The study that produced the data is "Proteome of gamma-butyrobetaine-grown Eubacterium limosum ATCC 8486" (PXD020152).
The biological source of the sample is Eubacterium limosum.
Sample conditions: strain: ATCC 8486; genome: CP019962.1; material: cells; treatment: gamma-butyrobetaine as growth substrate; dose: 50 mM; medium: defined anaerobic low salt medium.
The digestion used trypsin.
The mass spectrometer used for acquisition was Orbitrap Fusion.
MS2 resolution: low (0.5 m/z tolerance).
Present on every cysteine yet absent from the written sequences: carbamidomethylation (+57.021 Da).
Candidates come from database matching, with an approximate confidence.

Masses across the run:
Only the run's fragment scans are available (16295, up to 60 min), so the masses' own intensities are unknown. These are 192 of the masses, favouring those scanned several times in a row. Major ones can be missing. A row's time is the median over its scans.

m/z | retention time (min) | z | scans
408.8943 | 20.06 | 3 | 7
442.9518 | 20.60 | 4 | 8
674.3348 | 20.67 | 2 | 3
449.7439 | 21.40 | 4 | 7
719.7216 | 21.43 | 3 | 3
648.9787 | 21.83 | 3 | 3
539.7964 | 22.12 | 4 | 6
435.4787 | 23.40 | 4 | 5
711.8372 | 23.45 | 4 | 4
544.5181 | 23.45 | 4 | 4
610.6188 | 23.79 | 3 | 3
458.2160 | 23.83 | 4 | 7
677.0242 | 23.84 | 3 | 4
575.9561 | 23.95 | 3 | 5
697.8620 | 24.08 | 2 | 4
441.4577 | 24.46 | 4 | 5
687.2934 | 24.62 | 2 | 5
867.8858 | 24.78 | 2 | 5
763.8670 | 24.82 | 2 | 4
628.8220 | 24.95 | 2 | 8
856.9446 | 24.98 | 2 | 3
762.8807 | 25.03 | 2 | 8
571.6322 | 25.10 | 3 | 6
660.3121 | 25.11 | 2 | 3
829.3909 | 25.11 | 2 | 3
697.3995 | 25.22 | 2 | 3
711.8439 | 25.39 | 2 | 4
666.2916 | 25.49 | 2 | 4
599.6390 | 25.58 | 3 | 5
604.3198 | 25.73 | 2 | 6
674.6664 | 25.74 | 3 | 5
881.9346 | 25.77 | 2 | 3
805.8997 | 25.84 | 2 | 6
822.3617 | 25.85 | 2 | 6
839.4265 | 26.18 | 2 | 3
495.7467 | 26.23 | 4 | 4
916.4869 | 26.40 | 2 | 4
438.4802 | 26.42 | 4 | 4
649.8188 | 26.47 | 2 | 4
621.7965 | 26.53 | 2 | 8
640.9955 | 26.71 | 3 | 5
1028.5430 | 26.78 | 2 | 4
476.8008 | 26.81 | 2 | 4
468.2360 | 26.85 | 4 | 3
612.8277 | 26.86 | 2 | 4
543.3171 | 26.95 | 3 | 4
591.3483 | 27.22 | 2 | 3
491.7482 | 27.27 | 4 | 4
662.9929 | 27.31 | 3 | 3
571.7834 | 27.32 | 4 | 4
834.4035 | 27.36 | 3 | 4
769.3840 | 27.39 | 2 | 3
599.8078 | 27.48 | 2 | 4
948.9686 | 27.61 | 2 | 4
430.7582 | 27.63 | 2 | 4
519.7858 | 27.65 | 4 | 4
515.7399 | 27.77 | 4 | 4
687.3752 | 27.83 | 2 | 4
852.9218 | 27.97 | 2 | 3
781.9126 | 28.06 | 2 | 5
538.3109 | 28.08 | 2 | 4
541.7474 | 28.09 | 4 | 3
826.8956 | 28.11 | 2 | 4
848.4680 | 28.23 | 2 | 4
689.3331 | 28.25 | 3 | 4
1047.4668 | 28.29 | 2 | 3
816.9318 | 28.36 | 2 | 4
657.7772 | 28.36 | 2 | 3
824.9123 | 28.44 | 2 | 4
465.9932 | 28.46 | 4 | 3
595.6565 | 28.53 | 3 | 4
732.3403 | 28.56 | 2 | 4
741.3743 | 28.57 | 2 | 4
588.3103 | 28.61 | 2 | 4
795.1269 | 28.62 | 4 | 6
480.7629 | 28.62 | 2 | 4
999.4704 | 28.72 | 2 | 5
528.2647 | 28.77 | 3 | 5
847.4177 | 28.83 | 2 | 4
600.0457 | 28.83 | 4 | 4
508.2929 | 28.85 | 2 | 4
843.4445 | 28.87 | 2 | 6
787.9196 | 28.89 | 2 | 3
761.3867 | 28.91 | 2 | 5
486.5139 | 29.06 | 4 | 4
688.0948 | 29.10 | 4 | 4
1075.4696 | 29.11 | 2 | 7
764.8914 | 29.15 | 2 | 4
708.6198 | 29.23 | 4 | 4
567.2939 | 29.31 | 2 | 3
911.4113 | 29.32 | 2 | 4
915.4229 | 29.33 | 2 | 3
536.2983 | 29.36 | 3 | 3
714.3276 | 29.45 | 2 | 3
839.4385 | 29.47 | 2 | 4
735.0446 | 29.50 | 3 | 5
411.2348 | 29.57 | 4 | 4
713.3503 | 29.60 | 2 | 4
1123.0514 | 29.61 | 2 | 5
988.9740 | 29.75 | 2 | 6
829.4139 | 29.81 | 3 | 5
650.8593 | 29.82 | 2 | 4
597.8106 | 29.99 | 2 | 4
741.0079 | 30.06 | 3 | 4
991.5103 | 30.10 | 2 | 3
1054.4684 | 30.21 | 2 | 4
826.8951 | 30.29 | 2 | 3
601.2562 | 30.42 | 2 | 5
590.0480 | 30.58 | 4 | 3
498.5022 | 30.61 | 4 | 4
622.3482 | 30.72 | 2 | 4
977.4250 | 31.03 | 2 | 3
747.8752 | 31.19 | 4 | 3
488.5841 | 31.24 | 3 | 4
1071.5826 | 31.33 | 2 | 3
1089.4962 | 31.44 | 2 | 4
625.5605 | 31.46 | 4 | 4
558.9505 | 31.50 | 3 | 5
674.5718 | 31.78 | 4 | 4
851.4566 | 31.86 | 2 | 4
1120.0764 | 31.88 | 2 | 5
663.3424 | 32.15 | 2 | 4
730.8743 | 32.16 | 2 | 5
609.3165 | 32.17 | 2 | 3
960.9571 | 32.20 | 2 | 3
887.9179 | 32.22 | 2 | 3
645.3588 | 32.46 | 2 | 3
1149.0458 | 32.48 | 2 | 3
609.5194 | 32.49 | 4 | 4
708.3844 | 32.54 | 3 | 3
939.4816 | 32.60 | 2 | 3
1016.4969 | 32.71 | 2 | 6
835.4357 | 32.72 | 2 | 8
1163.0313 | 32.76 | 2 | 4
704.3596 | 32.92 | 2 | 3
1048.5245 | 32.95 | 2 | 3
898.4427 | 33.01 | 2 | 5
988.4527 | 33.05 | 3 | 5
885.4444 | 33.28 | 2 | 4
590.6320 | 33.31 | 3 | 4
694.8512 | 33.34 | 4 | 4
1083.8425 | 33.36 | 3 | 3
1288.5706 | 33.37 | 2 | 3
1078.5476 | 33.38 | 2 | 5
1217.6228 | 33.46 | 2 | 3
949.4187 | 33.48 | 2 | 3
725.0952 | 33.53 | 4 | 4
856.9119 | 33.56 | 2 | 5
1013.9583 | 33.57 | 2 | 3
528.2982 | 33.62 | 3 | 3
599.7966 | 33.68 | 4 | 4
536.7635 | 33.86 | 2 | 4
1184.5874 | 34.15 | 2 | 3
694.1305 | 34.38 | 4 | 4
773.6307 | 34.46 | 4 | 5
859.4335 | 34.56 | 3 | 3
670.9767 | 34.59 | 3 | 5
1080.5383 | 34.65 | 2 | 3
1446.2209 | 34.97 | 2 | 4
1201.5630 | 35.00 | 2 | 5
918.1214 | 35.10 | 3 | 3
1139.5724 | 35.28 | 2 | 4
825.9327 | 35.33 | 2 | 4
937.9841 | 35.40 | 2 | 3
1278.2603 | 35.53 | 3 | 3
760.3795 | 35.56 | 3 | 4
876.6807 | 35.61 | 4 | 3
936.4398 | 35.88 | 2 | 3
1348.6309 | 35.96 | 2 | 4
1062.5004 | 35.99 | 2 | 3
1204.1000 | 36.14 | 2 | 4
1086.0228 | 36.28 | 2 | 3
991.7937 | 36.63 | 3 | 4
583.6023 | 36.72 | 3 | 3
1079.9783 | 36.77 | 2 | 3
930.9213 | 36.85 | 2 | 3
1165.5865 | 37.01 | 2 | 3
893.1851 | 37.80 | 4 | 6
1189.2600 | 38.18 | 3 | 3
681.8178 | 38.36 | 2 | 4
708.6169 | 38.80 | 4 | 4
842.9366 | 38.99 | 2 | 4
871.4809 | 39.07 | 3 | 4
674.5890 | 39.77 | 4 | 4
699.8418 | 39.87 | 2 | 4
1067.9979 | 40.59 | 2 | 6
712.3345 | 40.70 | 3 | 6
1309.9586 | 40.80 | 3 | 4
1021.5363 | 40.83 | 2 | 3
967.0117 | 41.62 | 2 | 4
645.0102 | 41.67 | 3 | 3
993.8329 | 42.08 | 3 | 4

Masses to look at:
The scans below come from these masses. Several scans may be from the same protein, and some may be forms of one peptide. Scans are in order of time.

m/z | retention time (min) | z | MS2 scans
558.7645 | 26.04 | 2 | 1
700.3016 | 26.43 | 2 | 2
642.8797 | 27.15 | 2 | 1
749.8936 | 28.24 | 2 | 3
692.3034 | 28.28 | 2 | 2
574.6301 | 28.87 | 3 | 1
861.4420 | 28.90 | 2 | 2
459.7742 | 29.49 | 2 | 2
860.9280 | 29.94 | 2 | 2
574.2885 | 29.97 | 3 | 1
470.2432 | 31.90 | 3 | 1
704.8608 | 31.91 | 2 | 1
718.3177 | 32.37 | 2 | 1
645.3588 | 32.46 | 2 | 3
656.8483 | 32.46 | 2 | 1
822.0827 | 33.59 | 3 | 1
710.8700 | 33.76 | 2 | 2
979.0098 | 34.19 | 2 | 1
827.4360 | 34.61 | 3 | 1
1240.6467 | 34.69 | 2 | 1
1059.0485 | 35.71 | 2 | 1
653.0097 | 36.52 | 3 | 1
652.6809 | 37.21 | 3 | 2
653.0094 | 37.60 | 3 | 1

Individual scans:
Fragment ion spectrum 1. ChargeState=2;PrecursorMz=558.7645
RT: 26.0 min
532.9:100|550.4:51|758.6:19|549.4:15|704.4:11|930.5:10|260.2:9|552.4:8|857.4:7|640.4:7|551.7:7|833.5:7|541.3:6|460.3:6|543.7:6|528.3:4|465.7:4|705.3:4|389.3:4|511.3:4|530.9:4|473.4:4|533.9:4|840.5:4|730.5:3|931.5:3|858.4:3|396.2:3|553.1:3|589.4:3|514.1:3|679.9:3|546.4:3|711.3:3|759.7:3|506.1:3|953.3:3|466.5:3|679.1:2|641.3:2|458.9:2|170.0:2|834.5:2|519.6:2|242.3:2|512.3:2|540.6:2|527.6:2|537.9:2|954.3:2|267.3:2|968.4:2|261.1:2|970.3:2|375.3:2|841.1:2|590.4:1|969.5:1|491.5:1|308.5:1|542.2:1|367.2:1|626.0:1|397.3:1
Peak assignments: {"y2 +LK": 260.2, "y3 +E": 389.3, "y4 +A": 460.3, "y5 +E": 589.4, "y6 +D": 704.4, "y7 +E": 833.5, "y8 +P": 930.5, "b4": 528.3, "b7 +EAE": 857.4, "y5 isotope": 590.4, "y6 isotope": 705.3, "y7 isotope": 834.5, "b7 isotope": 858.4, "y8 isotope": 931.5}
Putative peptide: WPEDEAELK, probability 0.99
From: GMP synthase (glutamine-hydrolyzing) (B2M23_05110, A0AAC9QSR4)

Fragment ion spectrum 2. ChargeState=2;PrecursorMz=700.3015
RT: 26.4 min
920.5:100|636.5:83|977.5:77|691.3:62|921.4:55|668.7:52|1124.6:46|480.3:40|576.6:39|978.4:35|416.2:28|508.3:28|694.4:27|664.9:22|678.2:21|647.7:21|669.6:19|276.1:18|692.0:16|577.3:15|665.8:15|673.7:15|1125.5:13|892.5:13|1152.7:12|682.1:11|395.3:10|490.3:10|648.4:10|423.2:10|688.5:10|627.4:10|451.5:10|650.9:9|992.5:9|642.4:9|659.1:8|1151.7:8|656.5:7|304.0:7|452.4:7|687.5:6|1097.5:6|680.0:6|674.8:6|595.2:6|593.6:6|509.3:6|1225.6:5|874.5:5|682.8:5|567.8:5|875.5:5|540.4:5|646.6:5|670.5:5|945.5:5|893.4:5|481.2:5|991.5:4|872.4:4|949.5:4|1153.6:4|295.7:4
Peak assignments: {"y4": 508.3, "y6 +GE": 694.4, "y8 +PE": 920.5, "y9 +G": 977.5, "y10 +F": 1124.6, "y11(2+) +M[Oxidation]": 636.5, "b3 +GAM[Oxidation]": 276.1, "b4 +F": 423.2, "b5 +G": 480.3, "b6 +P": 577.3, "b9 +EGE": 892.5, "b10 +G": 949.5, "b12 +FE": 1225.6, "y4-18": 490.3, "y11-18(2+)": 627.4, "b9-18": 874.5, "a4": 395.3, "precursor-18(2+)": 691.3, "b5 isotope": 481.2, "y4 isotope": 509.3, "b9 isotope": 893.4, "y8 isotope": 921.4, "y9 isotope": 978.4, "y10 isotope": 1125.5}
Putative peptide: GAM[Oxidation]FGPEGEGFER, probability 0.99
From: cysteine-S-conjugate beta-lyase (B2M23_08260, A0AAC9W309)

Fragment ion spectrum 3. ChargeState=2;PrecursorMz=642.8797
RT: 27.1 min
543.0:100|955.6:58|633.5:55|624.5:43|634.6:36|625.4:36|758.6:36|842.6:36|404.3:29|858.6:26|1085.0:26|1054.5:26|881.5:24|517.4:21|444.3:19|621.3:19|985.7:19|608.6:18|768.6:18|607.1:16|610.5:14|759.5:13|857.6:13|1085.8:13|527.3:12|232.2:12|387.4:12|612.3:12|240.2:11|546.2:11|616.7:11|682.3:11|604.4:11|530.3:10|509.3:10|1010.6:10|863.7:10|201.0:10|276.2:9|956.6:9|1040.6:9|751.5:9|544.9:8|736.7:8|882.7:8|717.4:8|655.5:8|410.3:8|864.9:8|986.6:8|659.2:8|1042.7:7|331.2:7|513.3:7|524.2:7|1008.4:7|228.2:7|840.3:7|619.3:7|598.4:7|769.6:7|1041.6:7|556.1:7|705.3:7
Peak assignments: {"y2 +EK": 276.2, "y3 +Q": 404.3, "y4 +I": 517.4, "y6 +QI": 758.6, "y7 +V": 857.6, "y8 +Q": 985.7, "y9(2+) +V": 543.0, "b5": 527.3, "b6 +Q": 655.5, "b7 +I": 768.6, "b8 +I": 881.5, "y3-17": 387.4, "b4-18": 410.3, "b7-17": 751.5, "precursor-18(2+)": 633.5, "y6 isotope": 759.5, "b7 isotope": 769.6, "b8 isotope": 882.7, "y8 isotope": 986.6}
Putative peptide: TVVQVQIIQEK, probability 0.99
From: DNA repair protein RecN (B2M23_09565, A0AAC9W3C2)

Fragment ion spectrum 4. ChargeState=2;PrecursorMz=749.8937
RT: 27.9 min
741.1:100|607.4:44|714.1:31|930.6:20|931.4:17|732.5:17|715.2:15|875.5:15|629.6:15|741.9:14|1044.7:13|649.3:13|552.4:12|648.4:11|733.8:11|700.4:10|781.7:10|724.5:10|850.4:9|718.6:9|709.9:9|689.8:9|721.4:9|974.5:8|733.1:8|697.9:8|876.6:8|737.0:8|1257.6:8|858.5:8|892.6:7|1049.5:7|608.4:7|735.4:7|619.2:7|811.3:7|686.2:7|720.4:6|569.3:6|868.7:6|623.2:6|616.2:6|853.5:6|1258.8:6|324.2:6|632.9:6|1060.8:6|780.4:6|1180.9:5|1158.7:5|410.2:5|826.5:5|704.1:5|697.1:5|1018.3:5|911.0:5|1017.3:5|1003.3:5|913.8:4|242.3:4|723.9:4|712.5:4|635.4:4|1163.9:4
Peak assignments: {"y5": 607.4, "y6 +I": 720.4, "y8 +PL": 930.6, "y9 +N": 1044.7, "y10 +N": 1158.7, "y11 +V": 1257.6, "y11(2+)": 629.6, "b2 +QL": 242.3, "b5 +VNN": 569.3, "b8 +PLI": 892.6, "b3-17": 324.2, "b5-17": 552.4, "b6-18": 648.4, "b6-17": 649.3, "b8-17": 875.5, "precursor-18(2+)": 741.1, "y5 isotope": 608.4, "b8-17 isotope": 876.6}
Putative peptide: QLVNNPLICQSGR, probability 0.99
From: cysteine-S-conjugate beta-lyase (B2M23_08260, A0AAC9W309)

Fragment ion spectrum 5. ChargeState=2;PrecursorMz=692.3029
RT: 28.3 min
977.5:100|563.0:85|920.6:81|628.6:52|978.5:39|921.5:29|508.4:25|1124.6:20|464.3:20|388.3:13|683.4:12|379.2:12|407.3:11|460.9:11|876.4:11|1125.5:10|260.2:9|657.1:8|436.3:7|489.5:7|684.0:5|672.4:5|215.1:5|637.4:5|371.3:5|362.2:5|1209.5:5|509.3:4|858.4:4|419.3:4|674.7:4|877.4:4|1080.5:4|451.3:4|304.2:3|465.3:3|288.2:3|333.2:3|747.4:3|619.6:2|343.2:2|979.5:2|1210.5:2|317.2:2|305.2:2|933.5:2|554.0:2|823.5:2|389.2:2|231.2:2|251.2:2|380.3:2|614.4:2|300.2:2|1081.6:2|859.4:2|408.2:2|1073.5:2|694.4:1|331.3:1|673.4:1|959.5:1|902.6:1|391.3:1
Against scan 2, this peptide measures about 16.00 Da lighter. The peaks in common include that scan's y4, y8, y9 and y10. Moved by the same mass: that scan's b3 to 260.2, b4 to 407.3, b5 to 464.3, b9 to 876.4, b10 to 933.5.
Peak assignments: {"y2 +ER": 304.2, "y3 +F": 451.3, "y4 +G": 508.4, "y5 +E": 637.4, "y8 +PEG": 920.6, "y8(2+)": 460.9, "y9 +G": 977.5, "y9(2+)": 489.5, "y10 +F": 1124.6, "y10(2+)": 563.0, "y11(2+) +M": 628.6, "b3 +GAM": 260.2, "b4 +F": 407.3, "b5 +G": 464.3, "b8 +PEG": 747.4, "b9 +E": 876.4, "b10 +G": 933.5, "b11 +F": 1080.5, "b12 +E": 1209.5, "y9-18": 959.5, "b7-18": 672.4, "b9-18": 858.4, "a4": 379.2, "a5": 436.3, "precursor-18(2+)": 683.4, "b4 isotope": 408.2, "b5 isotope": 465.3, "y4 isotope": 509.3, "b9-18 isotope": 859.4, "b9 isotope": 877.4, "y8 isotope": 921.5, "y9 isotope": 978.5, "b11 isotope": 1081.6, "y10 isotope": 1125.5, "b12 isotope": 1210.5}
Putative peptide: GAMFGPEGEGFER, probability 0.99
From: cysteine-S-conjugate beta-lyase (B2M23_08260, A0AAC9W309)

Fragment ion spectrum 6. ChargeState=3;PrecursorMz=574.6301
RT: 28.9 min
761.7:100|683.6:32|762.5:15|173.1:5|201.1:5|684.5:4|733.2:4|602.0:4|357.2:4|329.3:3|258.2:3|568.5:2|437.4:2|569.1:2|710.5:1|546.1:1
Peak assignments: {"y6": 710.5, "y7(2+) +Y": 437.4, "y10(2+) +SEI": 602.0, "y11(2+) +Y": 683.6, "y12(2+) +V": 733.2, "y13(2+) +G": 761.7, "b2 +SL": 201.1, "b3 +G": 258.2, "b4 +V": 357.2, "a2": 173.1, "a4": 329.3}
Putative peptide: SLGVYSEIYPHDITK, probability 0.90
From: GMP synthase (glutamine-hydrolyzing) (B2M23_05110, A0AAC9QSR4)

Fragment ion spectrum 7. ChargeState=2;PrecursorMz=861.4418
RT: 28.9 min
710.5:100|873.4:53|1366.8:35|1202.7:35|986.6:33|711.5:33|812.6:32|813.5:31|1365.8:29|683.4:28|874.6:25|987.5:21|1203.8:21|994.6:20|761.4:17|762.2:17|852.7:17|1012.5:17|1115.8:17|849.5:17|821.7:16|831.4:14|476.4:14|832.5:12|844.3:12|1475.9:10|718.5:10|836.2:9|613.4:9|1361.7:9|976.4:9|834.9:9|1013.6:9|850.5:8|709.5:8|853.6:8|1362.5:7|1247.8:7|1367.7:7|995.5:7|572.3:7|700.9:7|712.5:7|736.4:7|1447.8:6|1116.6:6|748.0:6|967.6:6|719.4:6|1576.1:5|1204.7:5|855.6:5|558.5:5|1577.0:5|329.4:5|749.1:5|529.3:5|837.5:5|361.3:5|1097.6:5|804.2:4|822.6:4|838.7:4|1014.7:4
Same neutral mass as scan 6, in a different charge state and at about the same time. Shared peaks include scan 6's y6, y11(2+) and y13(2+).
Peak assignments: {"y3 +ITK": 361.3, "y4 +D": 476.4, "y5 +H": 613.4, "y6 +P": 710.5, "y7 +Y": 873.4, "y8 +I": 986.6, "y9 +E": 1115.8, "y9(2+)": 558.5, "y10 +S": 1202.7, "y11 +Y": 1365.8, "y11(2+)": 683.4, "y13(2+) +GV": 761.4, "b7": 736.4, "b8 +I": 849.5, "b9 +Y": 1012.5, "b12 +PHD": 1361.7, "y7-18": 855.6, "y9-18": 1097.6, "y12-17": 1447.8, "b7-18": 718.5, "b8-18": 831.4, "b9-18": 994.6, "a4": 329.4, "precursor-18(2+)": 852.7, "y6 isotope": 711.5, "b8 isotope": 850.5, "y7 isotope": 874.6, "y8 isotope": 987.5, "b9-18 isotope": 995.5, "b9 isotope": 1013.6, "y10 isotope": 1203.8, "b12 isotope": 1362.5}
Putative peptide: SLGVYSEIYPHDITK, probability 0.99
From: GMP synthase (glutamine-hydrolyzing) (B2M23_05110, A0AAC9QSR4)

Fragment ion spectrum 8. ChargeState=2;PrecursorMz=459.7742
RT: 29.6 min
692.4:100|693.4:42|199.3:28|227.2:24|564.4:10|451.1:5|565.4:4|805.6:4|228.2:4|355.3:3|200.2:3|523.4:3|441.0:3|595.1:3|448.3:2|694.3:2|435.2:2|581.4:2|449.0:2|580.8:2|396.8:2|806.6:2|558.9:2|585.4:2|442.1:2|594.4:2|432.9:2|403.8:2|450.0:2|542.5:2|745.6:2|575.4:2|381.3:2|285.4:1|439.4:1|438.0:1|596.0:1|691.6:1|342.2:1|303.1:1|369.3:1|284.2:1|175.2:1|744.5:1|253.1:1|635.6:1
Peak assignments: {"y3 +FIR": 435.2, "y4 +E": 564.4, "y6 +GA": 692.4, "y7 +I": 805.6, "b2 +II": 227.2, "b4 +GA": 355.3, "a2": 199.3, "y4 isotope": 565.4, "y6 isotope": 693.4, "y7 isotope": 806.6}
Putative peptide: IIGAEFIR, probability 0.99
From: GMP synthase (glutamine-hydrolyzing) (B2M23_05110, A0AAC9QSR4)

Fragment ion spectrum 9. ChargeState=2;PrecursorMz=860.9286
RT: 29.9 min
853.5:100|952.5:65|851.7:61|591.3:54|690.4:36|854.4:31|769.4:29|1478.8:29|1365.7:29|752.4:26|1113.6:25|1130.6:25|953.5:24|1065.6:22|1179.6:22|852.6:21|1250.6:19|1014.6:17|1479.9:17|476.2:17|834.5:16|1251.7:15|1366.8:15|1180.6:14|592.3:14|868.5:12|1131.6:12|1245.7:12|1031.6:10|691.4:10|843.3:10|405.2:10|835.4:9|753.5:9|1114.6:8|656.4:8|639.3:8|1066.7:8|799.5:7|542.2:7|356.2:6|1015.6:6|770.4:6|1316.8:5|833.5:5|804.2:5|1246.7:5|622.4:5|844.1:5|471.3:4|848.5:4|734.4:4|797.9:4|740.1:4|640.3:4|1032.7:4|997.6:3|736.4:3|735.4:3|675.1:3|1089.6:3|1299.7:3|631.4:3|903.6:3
Peak assignments: {"y3 +TER": 405.2, "y4 +A": 476.2, "y5 +D": 591.3, "y6 +V": 690.4, "y7 +Y": 853.5, "y8 +V": 952.5, "y9 +L": 1065.6, "y10 +N": 1179.6, "y11 +A": 1250.6, "y12 +D": 1365.7, "y13 +L": 1478.8, "y13(2+)": 740.1, "b3 +NQL": 356.2, "b4 +D": 471.3, "b5 +A": 542.2, "b6 +N": 656.4, "b7 +L": 769.4, "b8 +V": 868.5, "b9 +Y": 1031.6, "b10 +V": 1130.6, "b11 +D": 1245.7, "b12 +A": 1316.8, "b6-17": 639.3, "b7-17": 752.4, "b9-17": 1014.6, "b10-17": 1113.6, "b12-17": 1299.7, "precursor-18(2+)": 851.7, "y5 isotope": 592.3, "b6-17 isotope": 640.3, "y6 isotope": 691.4, "b7-17 isotope": 753.5, "b7 isotope": 770.4, "y7 isotope": 854.4, "y8 isotope": 953.5, "b9-17 isotope": 1015.6, "b9 isotope": 1032.7, "y9 isotope": 1066.7, "b10-17 isotope": 1114.6, "b10 isotope": 1131.6, "y10 isotope": 1180.6, "b11 isotope": 1246.7, "y11 isotope": 1251.7, "y12 isotope": 1366.8, "y13 isotope": 1479.9}
Putative peptide: NQLDANLVYVDATER, probability 0.99
From: GMP synthase (glutamine-hydrolyzing) (B2M23_05110, A0AAC9QSR4)

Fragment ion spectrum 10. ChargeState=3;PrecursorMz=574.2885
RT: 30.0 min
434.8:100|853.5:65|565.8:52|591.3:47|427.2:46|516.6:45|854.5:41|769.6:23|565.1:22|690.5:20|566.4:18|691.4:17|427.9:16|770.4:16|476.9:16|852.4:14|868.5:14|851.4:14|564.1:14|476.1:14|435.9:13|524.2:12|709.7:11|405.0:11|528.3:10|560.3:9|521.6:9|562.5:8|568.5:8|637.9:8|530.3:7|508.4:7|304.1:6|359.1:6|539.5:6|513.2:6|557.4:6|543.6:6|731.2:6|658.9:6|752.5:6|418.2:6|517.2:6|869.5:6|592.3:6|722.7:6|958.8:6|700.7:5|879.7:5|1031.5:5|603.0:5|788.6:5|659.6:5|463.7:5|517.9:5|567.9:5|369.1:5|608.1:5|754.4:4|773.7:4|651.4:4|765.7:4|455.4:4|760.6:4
The same neutral mass as scan 9, at another charge and at about the same time. The peaks in common include that scan's b7, b8, b9, y5, y6 and y7.
Peak assignments: {"y2 +ER": 304.1, "y5 +DAT": 591.3, "y6 +V": 690.5, "y7 +Y": 853.5, "y7(2+)": 427.2, "y8(2+) +V": 476.9, "b7": 769.6, "b8 +V": 868.5, "b8(2+)": 434.8, "b9 +Y": 1031.5, "b9(2+)": 516.6, "b10(2+) +V": 565.8, "b12(2+) +DA": 658.9, "b13(2+) +T": 709.7, "b5-18 or y9-18(2+)": 524.2, "precursor-18(3+)": 568.5, "y5 isotope": 592.3, "y7 isotope": 854.5, "b8 isotope": 869.5}
Putative peptide: NQLDANLVYVDATER, probability 0.99
From: GMP synthase (glutamine-hydrolyzing) (B2M23_05110, A0AAC9QSR4)

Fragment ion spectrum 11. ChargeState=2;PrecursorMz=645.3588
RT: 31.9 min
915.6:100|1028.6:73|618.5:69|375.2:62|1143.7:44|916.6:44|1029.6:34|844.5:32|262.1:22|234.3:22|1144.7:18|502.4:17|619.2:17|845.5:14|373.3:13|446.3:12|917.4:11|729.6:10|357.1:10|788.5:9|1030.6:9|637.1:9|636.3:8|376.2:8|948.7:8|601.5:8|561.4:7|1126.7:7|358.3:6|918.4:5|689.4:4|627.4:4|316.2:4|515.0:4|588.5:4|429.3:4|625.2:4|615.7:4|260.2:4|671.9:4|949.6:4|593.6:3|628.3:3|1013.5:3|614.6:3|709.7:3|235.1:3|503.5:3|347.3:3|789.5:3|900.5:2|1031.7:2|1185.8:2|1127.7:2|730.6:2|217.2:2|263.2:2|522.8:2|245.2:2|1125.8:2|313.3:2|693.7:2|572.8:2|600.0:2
Peak assignments: {"y2 +IK": 260.2, "y3 +L": 373.3, "y4 +E": 502.4, "y5 +V": 601.5, "y6 +Q": 729.6, "y7 +D": 844.5, "y8 +A": 915.6, "y9 +I": 1028.6, "y9(2+)": 515.0, "y10(2+) +F": 588.5, "b2 +NF": 262.1, "b3 +I": 375.2, "b4 +A": 446.3, "b5 +D": 561.4, "b6 +Q": 689.4, "b7 +V": 788.5, "b9 +EL": 1030.6, "b10 +I": 1143.7, "b2-17": 245.2, "b3-18": 357.1, "b4-17": 429.3, "b8-17": 900.5, "b9-17": 1013.5, "b10-17": 1126.7, "a2": 234.3, "a3": 347.3, "precursor-18(2+)": 636.3, "b3 isotope": 376.2, "y4 isotope": 503.5, "y6 isotope": 730.6, "b7 isotope": 789.5, "y7 isotope": 845.5, "y8 isotope": 916.6, "y9 isotope": 1029.6, "b9 isotope": 1031.7, "b10-17 isotope": 1127.7, "b10 isotope": 1144.7}
Putative peptide: NFIADQVELIK, probability 0.99
From: GMP synthase (glutamine-hydrolyzing) (B2M23_05110, A0AAC9QSR4)

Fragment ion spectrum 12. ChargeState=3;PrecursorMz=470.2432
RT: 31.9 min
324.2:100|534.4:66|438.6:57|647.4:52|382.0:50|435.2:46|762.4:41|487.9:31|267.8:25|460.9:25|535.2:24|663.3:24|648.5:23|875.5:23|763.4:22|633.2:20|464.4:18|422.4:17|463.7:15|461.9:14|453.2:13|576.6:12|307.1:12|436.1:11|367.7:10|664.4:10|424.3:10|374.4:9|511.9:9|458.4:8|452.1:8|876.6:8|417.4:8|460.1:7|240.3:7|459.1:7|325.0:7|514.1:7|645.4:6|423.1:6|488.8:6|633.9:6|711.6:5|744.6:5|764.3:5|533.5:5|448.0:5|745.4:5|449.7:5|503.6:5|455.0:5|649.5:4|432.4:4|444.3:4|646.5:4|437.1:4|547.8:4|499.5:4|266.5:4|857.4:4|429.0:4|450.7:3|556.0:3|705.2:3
Peak assignments: {"y2 +CK": 307.1, "y3 +Q": 435.2, "y4 +V": 534.4, "y4(2+)": 267.8, "y5 +L": 647.4, "y5(2+)": 324.2, "y8(2+) +EFV": 511.9, "y9(2+) +E": 576.6, "y10(2+) +L": 633.2, "b6": 663.3, "b7 +V": 762.4, "b7(2+)": 382.0, "b8 +L": 875.5, "b8(2+)": 438.6, "b9(2+) +V": 487.9, "b8-18": 857.4, "precursor-18(3+)": 464.4, "y3 isotope": 436.1, "y4 isotope": 535.2, "y5 isotope": 648.5, "b6 isotope": 664.4, "b7 isotope": 763.4}
Putative peptide: GSLEEFVLVQCK, probability 0.99
From: GMP synthase (glutamine-hydrolyzing) (B2M23_05110, A0AAC9QSR4)

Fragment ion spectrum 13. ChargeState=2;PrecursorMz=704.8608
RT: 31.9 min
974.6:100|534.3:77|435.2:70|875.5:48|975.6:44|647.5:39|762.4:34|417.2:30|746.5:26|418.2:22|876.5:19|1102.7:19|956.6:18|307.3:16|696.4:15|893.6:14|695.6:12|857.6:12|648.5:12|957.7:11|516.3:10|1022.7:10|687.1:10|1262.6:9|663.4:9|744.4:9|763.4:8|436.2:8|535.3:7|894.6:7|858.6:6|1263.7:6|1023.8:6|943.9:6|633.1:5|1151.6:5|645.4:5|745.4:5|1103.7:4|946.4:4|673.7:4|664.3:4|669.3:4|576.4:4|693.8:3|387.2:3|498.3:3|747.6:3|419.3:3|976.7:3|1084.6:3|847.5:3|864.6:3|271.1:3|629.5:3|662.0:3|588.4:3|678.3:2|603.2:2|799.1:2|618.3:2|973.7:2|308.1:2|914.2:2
The same neutral mass as scan 12, in a different charge state and at about the same time. Recurring here: that scan's b6, b7, b8, y2, y3, y4, y5 and y9(2+).
Peak assignments: {"y2 +CK": 307.3, "y3 +Q": 435.2, "y4 +V": 534.3, "y5 +L": 647.5, "y6 +V": 746.5, "y7 +F": 893.6, "y8 +E": 1022.7, "y9 +E": 1151.6, "y9(2+)": 576.4, "b4": 387.2, "b5 +E": 516.3, "b6 +F": 663.4, "b7 +V": 762.4, "b8 +L": 875.5, "b9 +V": 974.6, "b10 +Q": 1102.7, "b11 +C": 1262.6, "y3-18": 417.2, "b5-18": 498.3, "b6-18": 645.4, "b7-18": 744.4, "b8-18": 857.6, "b9-18": 956.6, "b10-18": 1084.6, "a8": 847.5, "y3 isotope": 436.2, "y4 isotope": 535.3, "y5 isotope": 648.5, "b6 isotope": 664.3, "y6 isotope": 747.6, "b7 isotope": 763.4, "b8-18 isotope": 858.6, "y7 isotope": 894.6, "b9-18 isotope": 957.7, "b9 isotope": 975.6, "y8 isotope": 1023.8, "b10 isotope": 1103.7, "b11 isotope": 1263.7}
Putative peptide: GSLEEFVLVQCK, probability 0.99
From: GMP synthase (glutamine-hydrolyzing) (B2M23_05110, A0AAC9QSR4)

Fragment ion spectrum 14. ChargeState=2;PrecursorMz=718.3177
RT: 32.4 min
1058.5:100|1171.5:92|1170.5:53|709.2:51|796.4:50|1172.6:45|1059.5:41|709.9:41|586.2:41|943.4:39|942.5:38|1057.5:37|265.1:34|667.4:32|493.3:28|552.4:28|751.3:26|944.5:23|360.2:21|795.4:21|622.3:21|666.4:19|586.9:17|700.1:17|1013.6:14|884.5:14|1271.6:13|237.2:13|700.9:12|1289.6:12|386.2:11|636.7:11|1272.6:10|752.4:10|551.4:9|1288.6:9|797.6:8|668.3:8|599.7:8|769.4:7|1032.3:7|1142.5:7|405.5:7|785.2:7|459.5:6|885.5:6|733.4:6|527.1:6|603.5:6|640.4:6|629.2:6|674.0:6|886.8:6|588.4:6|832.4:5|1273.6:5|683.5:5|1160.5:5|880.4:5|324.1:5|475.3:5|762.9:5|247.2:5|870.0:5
Peak assignments: {"y4": 552.4, "y5 +D": 667.4, "y6 +E": 796.4, "y7 +F": 943.4, "y8 +D": 1058.5, "y9 +I": 1171.5, "y9(2+)": 586.2, "y10 +T": 1272.6, "y10(2+)": 636.7, "b2 +YT": 265.1, "b4 +ID": 493.3, "b5 +F": 640.4, "b6 +E": 769.4, "b7 +D": 884.5, "b9 +FE": 1160.5, "b10 +Q[Deamidated]": 1289.6, "b2-18": 247.2, "b3-18": 360.2, "b4-18": 475.3, "b5-18": 622.3, "b6-18": 751.3, "b8-18": 1013.6, "b9-18": 1142.5, "b10-18": 1271.6, "a2": 237.2, "precursor-18(2+)": 709.2, "y5 isotope": 668.3, "b6-18 isotope": 752.4, "y6 isotope": 797.6, "b7 isotope": 885.5, "y7 isotope": 944.5, "y8 isotope": 1059.5, "y9 isotope": 1172.6, "y10 isotope": 1273.6}
Putative peptide: YTIDFEDFEQ[Deamidated]K, probability 0.99
From: cysteine-S-conjugate beta-lyase (B2M23_08260, A0AAC9W309)

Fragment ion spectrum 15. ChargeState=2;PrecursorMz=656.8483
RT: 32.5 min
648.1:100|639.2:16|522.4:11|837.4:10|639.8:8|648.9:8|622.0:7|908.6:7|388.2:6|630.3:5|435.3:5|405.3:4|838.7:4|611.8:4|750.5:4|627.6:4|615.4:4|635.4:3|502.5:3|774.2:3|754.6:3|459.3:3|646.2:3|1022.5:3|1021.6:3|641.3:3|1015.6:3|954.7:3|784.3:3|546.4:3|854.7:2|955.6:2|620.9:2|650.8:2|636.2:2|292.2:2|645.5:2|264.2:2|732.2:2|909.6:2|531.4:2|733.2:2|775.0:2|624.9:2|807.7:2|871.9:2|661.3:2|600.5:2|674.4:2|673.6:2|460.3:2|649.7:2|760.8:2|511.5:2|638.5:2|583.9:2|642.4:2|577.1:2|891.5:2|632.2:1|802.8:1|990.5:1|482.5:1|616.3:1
Peak assignments: {"y3 +FIR": 435.3, "y4 +S": 522.4, "y5 +L": 635.4, "y6 +N[Deamidated]": 750.5, "y7 +S": 837.4, "y8 +A": 908.6, "y9 +L": 1021.6, "b2 +QY": 292.2, "b3 +L": 405.3, "b3-17": 388.2, "b4-17": 459.3, "b5-17": 546.4, "a2": 264.2, "precursor-18(2+)": 648.1, "y8 isotope": 909.6}
Putative peptide: QYLASN[Deamidated]LSFIR, probability 0.98
From: cysteine-S-conjugate beta-lyase (B2M23_08260, A0AAC9W309)

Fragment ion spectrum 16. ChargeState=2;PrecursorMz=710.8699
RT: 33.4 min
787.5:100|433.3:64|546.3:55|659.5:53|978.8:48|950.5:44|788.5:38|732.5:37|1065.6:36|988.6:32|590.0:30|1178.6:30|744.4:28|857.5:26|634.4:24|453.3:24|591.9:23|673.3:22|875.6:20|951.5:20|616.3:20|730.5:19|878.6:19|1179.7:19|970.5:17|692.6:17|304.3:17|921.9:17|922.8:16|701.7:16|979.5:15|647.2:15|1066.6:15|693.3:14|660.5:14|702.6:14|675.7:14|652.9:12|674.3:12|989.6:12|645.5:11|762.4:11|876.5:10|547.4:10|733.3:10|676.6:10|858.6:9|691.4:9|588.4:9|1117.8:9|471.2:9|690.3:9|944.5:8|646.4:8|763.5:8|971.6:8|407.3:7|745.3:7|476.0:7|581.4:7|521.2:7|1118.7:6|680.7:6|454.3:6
Peak assignments: {"y2 +ER": 304.3, "y3 +E": 433.3, "y4 +L": 546.3, "y5 +L": 659.5, "y6 +A": 730.5, "y7 +G": 787.5, "y8 +Y": 950.5, "y8(2+)": 476.0, "y9 +D": 1065.6, "y10 +L": 1178.6, "y10(2+)": 590.0, "b4": 471.2, "b5 +Y": 634.4, "b6 +G": 691.4, "b7 +A": 762.4, "b8 +L": 875.6, "b9 +L": 988.6, "b10 +E": 1117.8, "b4-18": 453.3, "b5-18": 616.3, "b6-18": 673.3, "b7-18": 744.4, "b8-18": 857.5, "b9-18": 970.5, "y4 isotope": 547.4, "y5 isotope": 660.5, "b6-18 isotope": 674.3, "b7-18 isotope": 745.3, "y7 isotope": 788.5, "b8-18 isotope": 858.6, "b8 isotope": 876.5, "y8 isotope": 951.5, "b9-18 isotope": 971.6, "b9 isotope": 989.6, "y9 isotope": 1066.6, "b10 isotope": 1118.7, "y10 isotope": 1179.7}
Putative peptide: EILDYGALLEER, probability 0.99
From: DNA repair protein RecN (B2M23_09565, A0AAC9W3C2)

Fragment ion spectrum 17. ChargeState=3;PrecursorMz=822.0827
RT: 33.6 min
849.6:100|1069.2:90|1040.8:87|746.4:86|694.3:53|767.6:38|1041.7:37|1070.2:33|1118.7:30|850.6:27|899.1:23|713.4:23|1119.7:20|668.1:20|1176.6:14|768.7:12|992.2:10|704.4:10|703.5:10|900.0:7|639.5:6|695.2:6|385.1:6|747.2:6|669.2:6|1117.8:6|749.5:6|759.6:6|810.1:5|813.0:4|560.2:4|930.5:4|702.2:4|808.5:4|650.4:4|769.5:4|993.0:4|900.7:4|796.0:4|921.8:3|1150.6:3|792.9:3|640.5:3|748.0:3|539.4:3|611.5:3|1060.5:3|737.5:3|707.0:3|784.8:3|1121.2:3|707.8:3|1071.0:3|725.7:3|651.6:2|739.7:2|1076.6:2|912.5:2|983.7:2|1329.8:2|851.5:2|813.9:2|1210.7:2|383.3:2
Peak assignments: {"y7": 737.5, "y8 +A": 808.5, "y12(2+)": 639.5, "y14(2+) +AG": 703.5, "y15(2+) +E": 767.6, "y16(2+) +Y": 849.6, "y17(2+) +V": 899.1, "y18(2+) +W": 992.2, "y19(2+) +P": 1040.8, "y19(3+)": 694.3, "y20(2+) +G": 1069.2, "y20(3+)": 713.4, "y21(2+) +V": 1118.7, "y21(3+)": 746.4, "b4": 385.1, "b8": 930.5, "y13(2+) or b6": 668.1}
Putative peptide: IDVGPWVYEAGCPVLAVDHAPAK, probability 0.99
From: GMP synthase (glutamine-hydrolyzing) (B2M23_05110, A0AAC9QSR4)

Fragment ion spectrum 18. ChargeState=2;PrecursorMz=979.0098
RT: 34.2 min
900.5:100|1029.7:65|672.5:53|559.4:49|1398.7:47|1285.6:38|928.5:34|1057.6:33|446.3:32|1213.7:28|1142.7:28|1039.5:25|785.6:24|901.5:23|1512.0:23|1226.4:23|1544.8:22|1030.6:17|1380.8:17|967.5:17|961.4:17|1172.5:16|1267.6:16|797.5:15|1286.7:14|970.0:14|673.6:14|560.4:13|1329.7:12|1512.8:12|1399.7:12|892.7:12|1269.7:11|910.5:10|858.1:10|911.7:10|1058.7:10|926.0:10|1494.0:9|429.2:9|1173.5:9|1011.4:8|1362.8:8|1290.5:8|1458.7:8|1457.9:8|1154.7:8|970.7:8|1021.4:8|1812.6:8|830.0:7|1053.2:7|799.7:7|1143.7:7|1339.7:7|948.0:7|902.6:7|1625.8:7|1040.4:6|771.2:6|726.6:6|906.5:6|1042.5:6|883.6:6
Peak assignments: {"y4": 446.3, "y5 +I": 559.4, "y6 +I": 672.5, "y7 +L": 785.6, "y8 +N[Deamidated]": 900.5, "y9 +E": 1029.7, "y10 +L": 1142.7, "y11 +A": 1213.7, "y13 +ED": 1457.9, "y14 +S": 1544.8, "y16(2+) +GL": 858.1, "b9": 928.5, "b10 +E": 1057.6, "b11 +N[Deamidated]": 1172.5, "b12 +L": 1285.6, "b13 +I": 1398.7, "b14 +I": 1512.0, "b15 +N": 1625.8, "y4-17": 429.2, "y8-17": 883.6, "b7-18": 726.6, "b8-18": 797.5, "b9-18": 910.5, "b10-18": 1039.5, "b11-18": 1154.7, "b12-18": 1267.6, "b13-18": 1380.8, "precursor-18(2+)": 970.0, "y5 isotope": 560.4, "y6 isotope": 673.6, "y8 isotope": 901.5, "y9 isotope": 1030.6, "b10-18 isotope": 1040.4, "b10 isotope": 1058.7, "y10 isotope": 1143.7, "b11 isotope": 1173.5, "b12 isotope": 1286.7, "b13 isotope": 1399.7, "y13 isotope": 1458.7, "b14 isotope": 1512.8}
Putative peptide: ELGLSEDALEN[Deamidated]LIINNAK, probability 0.99
From: cysteine-S-conjugate beta-lyase (B2M23_08260, A0AAC9W309)

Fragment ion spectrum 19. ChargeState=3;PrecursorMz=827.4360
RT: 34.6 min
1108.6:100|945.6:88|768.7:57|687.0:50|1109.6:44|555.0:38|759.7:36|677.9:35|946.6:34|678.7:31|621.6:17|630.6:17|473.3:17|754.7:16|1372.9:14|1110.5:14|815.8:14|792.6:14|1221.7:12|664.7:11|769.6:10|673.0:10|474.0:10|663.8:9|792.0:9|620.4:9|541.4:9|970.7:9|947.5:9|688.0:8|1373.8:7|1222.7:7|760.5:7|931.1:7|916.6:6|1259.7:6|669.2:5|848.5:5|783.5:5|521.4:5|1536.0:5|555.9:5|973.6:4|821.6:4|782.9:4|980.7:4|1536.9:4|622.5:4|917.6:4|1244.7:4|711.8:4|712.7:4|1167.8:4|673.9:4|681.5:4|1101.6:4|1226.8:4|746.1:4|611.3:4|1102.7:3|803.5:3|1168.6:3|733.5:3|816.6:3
Peak assignments: {"y5": 521.4, "y6 +V": 620.4, "y7 +I": 733.5, "y8 +D": 848.5, "y9 +P": 945.6, "y9(2+)": 473.3, "y10 +Y": 1108.6, "y10(2+)": 555.0, "y11 +I": 1221.7, "y11(2+)": 611.3, "y14(2+) +QGT": 754.7, "y15(2+) +G": 782.9, "y18(2+) +DFL": 970.7, "b5": 541.4, "b7 +DF": 803.5, "b8 +L": 916.6, "b9 +G": 973.6, "b10 +Q": 1101.6, "b12 +GT": 1259.7, "b12(2+)": 630.6, "b13 +I": 1372.9, "b13(2+)": 687.0, "b14 +Y": 1536.0, "b14(2+)": 768.7, "b17(2+) +PDI": 931.1, "b18(2+) +V": 980.7, "y13-18(2+)": 681.5, "b12-18(2+)": 621.6, "b13-18(2+)": 677.9, "b14-18(2+)": 759.7, "precursor-18(3+)": 821.6, "b8 isotope": 917.6, "y9 isotope": 946.6, "b10 isotope": 1102.7, "y10 isotope": 1109.6, "y11 isotope": 1222.7, "b13 isotope": 1373.8, "b14 isotope": 1536.9}
Putative peptide: KLEGIDFLGQGTIYPDIVESGTK, probability 0.99
From: GMP synthase (glutamine-hydrolyzing) (B2M23_05110, A0AAC9QSR4)

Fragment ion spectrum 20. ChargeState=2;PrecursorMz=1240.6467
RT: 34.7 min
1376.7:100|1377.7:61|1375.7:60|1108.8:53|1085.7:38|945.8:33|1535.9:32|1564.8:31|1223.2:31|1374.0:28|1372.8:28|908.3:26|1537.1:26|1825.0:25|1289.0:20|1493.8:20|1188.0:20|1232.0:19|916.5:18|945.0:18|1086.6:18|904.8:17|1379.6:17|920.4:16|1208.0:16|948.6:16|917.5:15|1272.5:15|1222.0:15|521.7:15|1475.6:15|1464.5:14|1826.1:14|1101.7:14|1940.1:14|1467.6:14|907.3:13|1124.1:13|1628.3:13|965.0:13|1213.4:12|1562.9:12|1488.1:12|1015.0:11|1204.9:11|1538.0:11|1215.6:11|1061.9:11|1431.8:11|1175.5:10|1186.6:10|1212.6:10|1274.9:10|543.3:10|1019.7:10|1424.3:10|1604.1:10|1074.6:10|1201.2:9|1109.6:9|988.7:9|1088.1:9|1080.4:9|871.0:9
Same neutral mass as scan 19, in a different charge state and at about the same time. Shared peaks include that scan's b8, b10, b13, b14, y9 and y10.
Peak assignments: {"y9": 945.8, "y10 +Y": 1108.8, "y13 +GTI": 1379.6, "y15 +GQ": 1564.8, "y17 +FL": 1825.0, "y18 +D": 1940.1, "b8": 916.5, "b10 +GQ": 1101.7, "b13 +GTI": 1372.8, "b14 +Y": 1535.9, "precursor-18(2+)": 1232.0, "b13 isotope": 1374.0, "b14 isotope": 1537.1, "y17 isotope": 1826.1}
Putative peptide: KLEGIDFLGQGTIYPDIVESGTK, probability 0.90
From: GMP synthase (glutamine-hydrolyzing) (B2M23_05110, A0AAC9QSR4)

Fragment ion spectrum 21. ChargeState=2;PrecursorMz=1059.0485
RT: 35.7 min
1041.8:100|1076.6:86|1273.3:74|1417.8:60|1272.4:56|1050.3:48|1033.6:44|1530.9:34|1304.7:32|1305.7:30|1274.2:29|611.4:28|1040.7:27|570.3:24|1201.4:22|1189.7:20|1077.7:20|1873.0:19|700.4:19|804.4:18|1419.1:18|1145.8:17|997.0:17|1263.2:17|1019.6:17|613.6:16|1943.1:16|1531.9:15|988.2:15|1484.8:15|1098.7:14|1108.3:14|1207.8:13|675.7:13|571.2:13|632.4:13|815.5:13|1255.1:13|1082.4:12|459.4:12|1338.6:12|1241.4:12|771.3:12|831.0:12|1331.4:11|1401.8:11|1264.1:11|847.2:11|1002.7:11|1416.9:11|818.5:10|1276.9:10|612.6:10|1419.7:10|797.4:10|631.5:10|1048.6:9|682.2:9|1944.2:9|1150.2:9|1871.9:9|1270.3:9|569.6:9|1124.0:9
Peak assignments: {"y7": 804.4, "y9 +NT": 1019.6, "y10 +G": 1076.6, "y11 +L": 1189.7, "y12 +D": 1304.7, "y13 +L": 1417.8, "y14 +I": 1530.9, "y15(2+) +V": 815.5, "b6": 700.4, "b9 +LDL": 1041.8, "b10 +G": 1098.7, "b17": 1871.9, "b18 +A": 1943.1, "b5-17": 570.3, "precursor-18(2+)": 1050.3, "y10 isotope": 1077.7, "y12 isotope": 1305.7, "y14 isotope": 1531.9, "b18 isotope": 1944.2}
Putative peptide: QDMIVILDLGNTENTTLAR, probability 0.99
From: GMP synthase (glutamine-hydrolyzing) (B2M23_05110, A0AAC9QSR4)

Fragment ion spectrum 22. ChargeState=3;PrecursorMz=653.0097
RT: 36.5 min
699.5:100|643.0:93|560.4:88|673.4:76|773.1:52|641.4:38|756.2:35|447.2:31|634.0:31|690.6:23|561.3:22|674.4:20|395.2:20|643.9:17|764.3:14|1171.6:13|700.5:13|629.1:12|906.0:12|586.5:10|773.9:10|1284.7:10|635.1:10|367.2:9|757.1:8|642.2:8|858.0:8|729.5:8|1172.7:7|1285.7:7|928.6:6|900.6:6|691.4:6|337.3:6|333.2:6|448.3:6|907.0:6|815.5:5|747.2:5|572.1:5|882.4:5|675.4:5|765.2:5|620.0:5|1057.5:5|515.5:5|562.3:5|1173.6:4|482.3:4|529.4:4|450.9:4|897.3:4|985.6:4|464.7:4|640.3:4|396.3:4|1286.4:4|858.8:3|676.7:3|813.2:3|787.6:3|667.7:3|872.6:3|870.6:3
Same neutral mass as scan 18, in a different charge state, but 2 min later. A modification may sit on another residue here, which would move the fragments between the two sites. Recurring here: that scan's b9, b10, y8 and y16(2+).
Peak assignments: {"y3 +N[Deamidated]AK": 333.2, "y4 +N": 447.2, "y5 +I": 560.4, "y6 +I": 673.4, "y6(2+)": 337.3, "y8 +NL": 900.6, "y8(2+)": 450.9, "y9(2+) +E": 515.5, "y13(2+)": 729.5, "y14(2+) +S": 773.1, "y16(2+) +GL": 858.0, "b8": 815.5, "b9 +L": 928.6, "b10 +E": 1057.5, "b10(2+)": 529.4, "b11 +N": 1171.6, "b11(2+)": 586.5, "b12 +L": 1284.7, "b12(2+)": 643.0, "b13(2+) +I": 699.5, "b14(2+) +I": 756.2, "b15(2+) +N": 813.2, "b16(2+) +N[Deamidated]": 870.6, "b4-18": 395.2, "b5-18": 482.3, "b12-18(2+)": 634.0, "b13-18(2+)": 690.6, "b4-18 isotope": 396.3, "y4 isotope": 448.3, "y5 isotope": 561.3, "y6 isotope": 674.4, "b11 isotope": 1172.7, "b12 isotope": 1285.7}
Putative peptide: ELGLSEDALENLIINN[Deamidated]AK, probability 0.80; alternatively ELGLSEDALENLIIN[Deamidated]NAK, probability 0.20
From: cysteine-S-conjugate beta-lyase (B2M23_08260, A0AAC9W309)

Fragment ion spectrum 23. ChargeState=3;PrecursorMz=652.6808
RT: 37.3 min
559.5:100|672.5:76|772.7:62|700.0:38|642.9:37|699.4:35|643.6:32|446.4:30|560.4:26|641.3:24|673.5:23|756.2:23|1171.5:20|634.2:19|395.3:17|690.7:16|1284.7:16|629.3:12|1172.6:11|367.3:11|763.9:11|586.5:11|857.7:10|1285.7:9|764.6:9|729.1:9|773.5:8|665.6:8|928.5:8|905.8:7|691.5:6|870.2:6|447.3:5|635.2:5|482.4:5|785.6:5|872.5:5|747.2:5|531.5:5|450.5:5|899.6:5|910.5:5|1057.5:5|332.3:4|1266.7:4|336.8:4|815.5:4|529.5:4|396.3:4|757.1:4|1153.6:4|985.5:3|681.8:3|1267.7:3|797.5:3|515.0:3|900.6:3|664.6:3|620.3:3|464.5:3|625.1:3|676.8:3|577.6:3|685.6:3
Compared with scan 18, the neutral mass is about 0.98 Da lighter. The peaks in common include scan 18's b9, b10, y4, y5, y6, y7 and y16(2+).
Peak assignments: {"y3 +NAK": 332.3, "y4 +N": 446.4, "y5 +I": 559.5, "y6 +I": 672.5, "y6(2+)": 336.8, "y7 +L": 785.6, "y8 +N": 899.6, "y8(2+)": 450.5, "y9(2+) +E": 515.0, "y12(2+) +DAL": 664.6, "y13(2+) +E": 729.1, "y14(2+) +S": 772.7, "y16(2+) +GL": 857.7, "b6": 629.3, "b8 +DA": 815.5, "b9 +L": 928.5, "b10 +E": 1057.5, "b10(2+)": 529.5, "b11 +N": 1171.5, "b11(2+)": 586.5, "b12 +L": 1284.7, "b12(2+)": 642.9, "b13(2+) +I": 699.4, "b14(2+) +I": 756.2, "b16(2+) +NN": 870.2, "b4-18": 395.3, "b5-18": 482.4, "b8-18": 797.5, "b9-18": 910.5, "b11-18": 1153.6, "b12-18": 1266.7, "b12-18(2+)": 634.2, "b13-18(2+)": 690.7, "b4-18 isotope": 396.3, "y4 isotope": 447.3, "y5 isotope": 560.4, "y6 isotope": 673.5, "y8 isotope": 900.6, "b11 isotope": 1172.6, "b12 isotope": 1285.7}
Putative peptide: ELGLSEDALENLIINNAK, probability 0.99
From: cysteine-S-conjugate beta-lyase (B2M23_08260, A0AAC9W309)

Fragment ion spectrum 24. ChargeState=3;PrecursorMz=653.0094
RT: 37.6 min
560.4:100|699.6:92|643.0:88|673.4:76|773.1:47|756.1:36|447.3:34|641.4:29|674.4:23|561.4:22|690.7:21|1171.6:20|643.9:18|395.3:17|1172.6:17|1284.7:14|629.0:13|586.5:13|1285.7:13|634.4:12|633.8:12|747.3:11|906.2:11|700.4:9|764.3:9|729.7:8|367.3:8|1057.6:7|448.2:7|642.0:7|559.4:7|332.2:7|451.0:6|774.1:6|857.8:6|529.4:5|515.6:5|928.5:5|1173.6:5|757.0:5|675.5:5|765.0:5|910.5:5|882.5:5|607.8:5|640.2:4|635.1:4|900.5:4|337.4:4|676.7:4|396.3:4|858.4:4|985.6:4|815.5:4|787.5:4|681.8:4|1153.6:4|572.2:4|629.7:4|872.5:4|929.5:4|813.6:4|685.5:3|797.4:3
The same neutral mass as scan 18, in a different charge state, but 3 min later. A modification may sit on another residue here, which would move the fragments between the two sites. The peaks in common include that scan's b9, b10 and y8.
Peak assignments: {"y3 +NAK": 332.2, "y4 +N[Deamidated]": 447.3, "y5 +I": 560.4, "y6 +I": 673.4, "y6(2+)": 337.4, "y8 +NL": 900.5, "y8(2+)": 451.0, "y9(2+) +E": 515.6, "y13(2+)": 729.7, "y14(2+) +S": 773.1, "b8": 815.5, "b9 +L": 928.5, "b10 +E": 1057.6, "b10(2+)": 529.4, "b11 +N": 1171.6, "b11(2+)": 586.5, "b12 +L": 1284.7, "b12(2+)": 643.0, "b13(2+) +I": 699.6, "b14(2+) +I": 756.1, "b15(2+) +N[Deamidated]": 813.6, "b17(2+) +NA": 906.2, "y8-18": 882.5, "b4-18": 395.3, "b8-18": 797.4, "b9-18": 910.5, "b11-18": 1153.6, "b12-18(2+)": 633.8, "b13-18(2+)": 690.7, "b4-18 isotope": 396.3, "y4 isotope": 448.2, "y5 isotope": 561.4, "y6 isotope": 674.4, "b9 isotope": 929.5, "b11 isotope": 1172.6, "b12 isotope": 1285.7}
Putative peptide: ELGLSEDALENLIIN[Deamidated]NAK, probability 0.90; alternatively ELGLSEDALENLIINN[Deamidated]AK, probability 0.05
From: cysteine-S-conjugate beta-lyase (B2M23_08260, A0AAC9W309)

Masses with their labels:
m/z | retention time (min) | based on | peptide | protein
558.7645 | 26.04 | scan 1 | WPEDEAELK | GMP synthase (glutamine-hydrolyzing) (A0AAC9QSR4)
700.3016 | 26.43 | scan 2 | GAM[Oxidation]FGPEGEGFER | cysteine-S-conjugate beta-lyase (A0AAC9W309)
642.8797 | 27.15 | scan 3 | TVVQVQIIQEK | DNA repair protein RecN (A0AAC9W3C2)
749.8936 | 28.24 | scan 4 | QLVNNPLICQSGR | cysteine-S-conjugate beta-lyase (A0AAC9W309)
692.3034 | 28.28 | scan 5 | GAMFGPEGEGFER | cysteine-S-conjugate beta-lyase (A0AAC9W309)
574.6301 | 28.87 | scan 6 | SLGVYSEIYPHDITK | GMP synthase (glutamine-hydrolyzing) (A0AAC9QSR4)
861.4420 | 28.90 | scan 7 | SLGVYSEIYPHDITK | GMP synthase (glutamine-hydrolyzing) (A0AAC9QSR4)
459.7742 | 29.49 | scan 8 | IIGAEFIR | GMP synthase (glutamine-hydrolyzing) (A0AAC9QSR4)
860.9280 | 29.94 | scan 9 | NQLDANLVYVDATER | GMP synthase (glutamine-hydrolyzing) (A0AAC9QSR4)
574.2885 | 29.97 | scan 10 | NQLDANLVYVDATER | GMP synthase (glutamine-hydrolyzing) (A0AAC9QSR4)
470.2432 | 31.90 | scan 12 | GSLEEFVLVQCK | GMP synthase (glutamine-hydrolyzing) (A0AAC9QSR4)
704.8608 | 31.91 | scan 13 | GSLEEFVLVQCK | GMP synthase (glutamine-hydrolyzing) (A0AAC9QSR4)
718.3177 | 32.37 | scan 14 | YTIDFEDFEQ[Deamidated]K | cysteine-S-conjugate beta-lyase (A0AAC9W309)
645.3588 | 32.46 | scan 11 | NFIADQVELIK | GMP synthase (glutamine-hydrolyzing) (A0AAC9QSR4)
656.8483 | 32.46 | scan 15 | QYLASN[Deamidated]LSFIR | cysteine-S-conjugate beta-lyase (A0AAC9W309)
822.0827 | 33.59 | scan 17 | IDVGPWVYEAGCPVLAVDHAPAK | GMP synthase (glutamine-hydrolyzing) (A0AAC9QSR4)
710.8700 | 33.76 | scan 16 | EILDYGALLEER | DNA repair protein RecN (A0AAC9W3C2)
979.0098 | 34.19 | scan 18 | ELGLSEDALEN[Deamidated]LIINNAK | cysteine-S-conjugate beta-lyase (A0AAC9W309)
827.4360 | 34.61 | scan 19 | KLEGIDFLGQGTIYPDIVESGTK | GMP synthase (glutamine-hydrolyzing) (A0AAC9QSR4)
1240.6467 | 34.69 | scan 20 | KLEGIDFLGQGTIYPDIVESGTK | GMP synthase (glutamine-hydrolyzing) (A0AAC9QSR4)
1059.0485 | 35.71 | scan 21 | QDMIVILDLGNTENTTLAR | GMP synthase (glutamine-hydrolyzing) (A0AAC9QSR4)
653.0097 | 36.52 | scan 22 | ELGLSEDALENLIINN[Deamidated]AK (site uncertain) | cysteine-S-conjugate beta-lyase (A0AAC9W309)
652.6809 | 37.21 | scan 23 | ELGLSEDALENLIINNAK | cysteine-S-conjugate beta-lyase (A0AAC9W309)
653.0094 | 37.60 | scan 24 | ELGLSEDALENLIIN[Deamidated]NAK (site uncertain) | cysteine-S-conjugate beta-lyase (A0AAC9W309)

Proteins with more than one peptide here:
- Scans 1, 6, 7, 8, 9, 10, 11, 12, 13, 17, 19, 20 and 21: 9 peptides of GMP synthase (glutamine-hydrolyzing) (B2M23_05110, A0AAC9QSR4). These scans cover residues 3-21, 25-39, 66-88, 96-116, 125-135, 192-206, 223-230 and 238-260 of its 435 residues.
- Scans 2, 4, 5, 14, 15, 18, 22, 23 and 24: 5 peptides of cysteine-S-conjugate beta-lyase (B2M23_08260, A0AAC9W309). These scans cover residues 134-157, 295-305, 332-349 and 355-367 of its 391 residues.
- Scans 3 and 16: 2 peptides of DNA repair protein RecN (B2M23_09565, A0AAC9W3C2). These scans cover residues 327-338 and 397-407 of its 567 residues.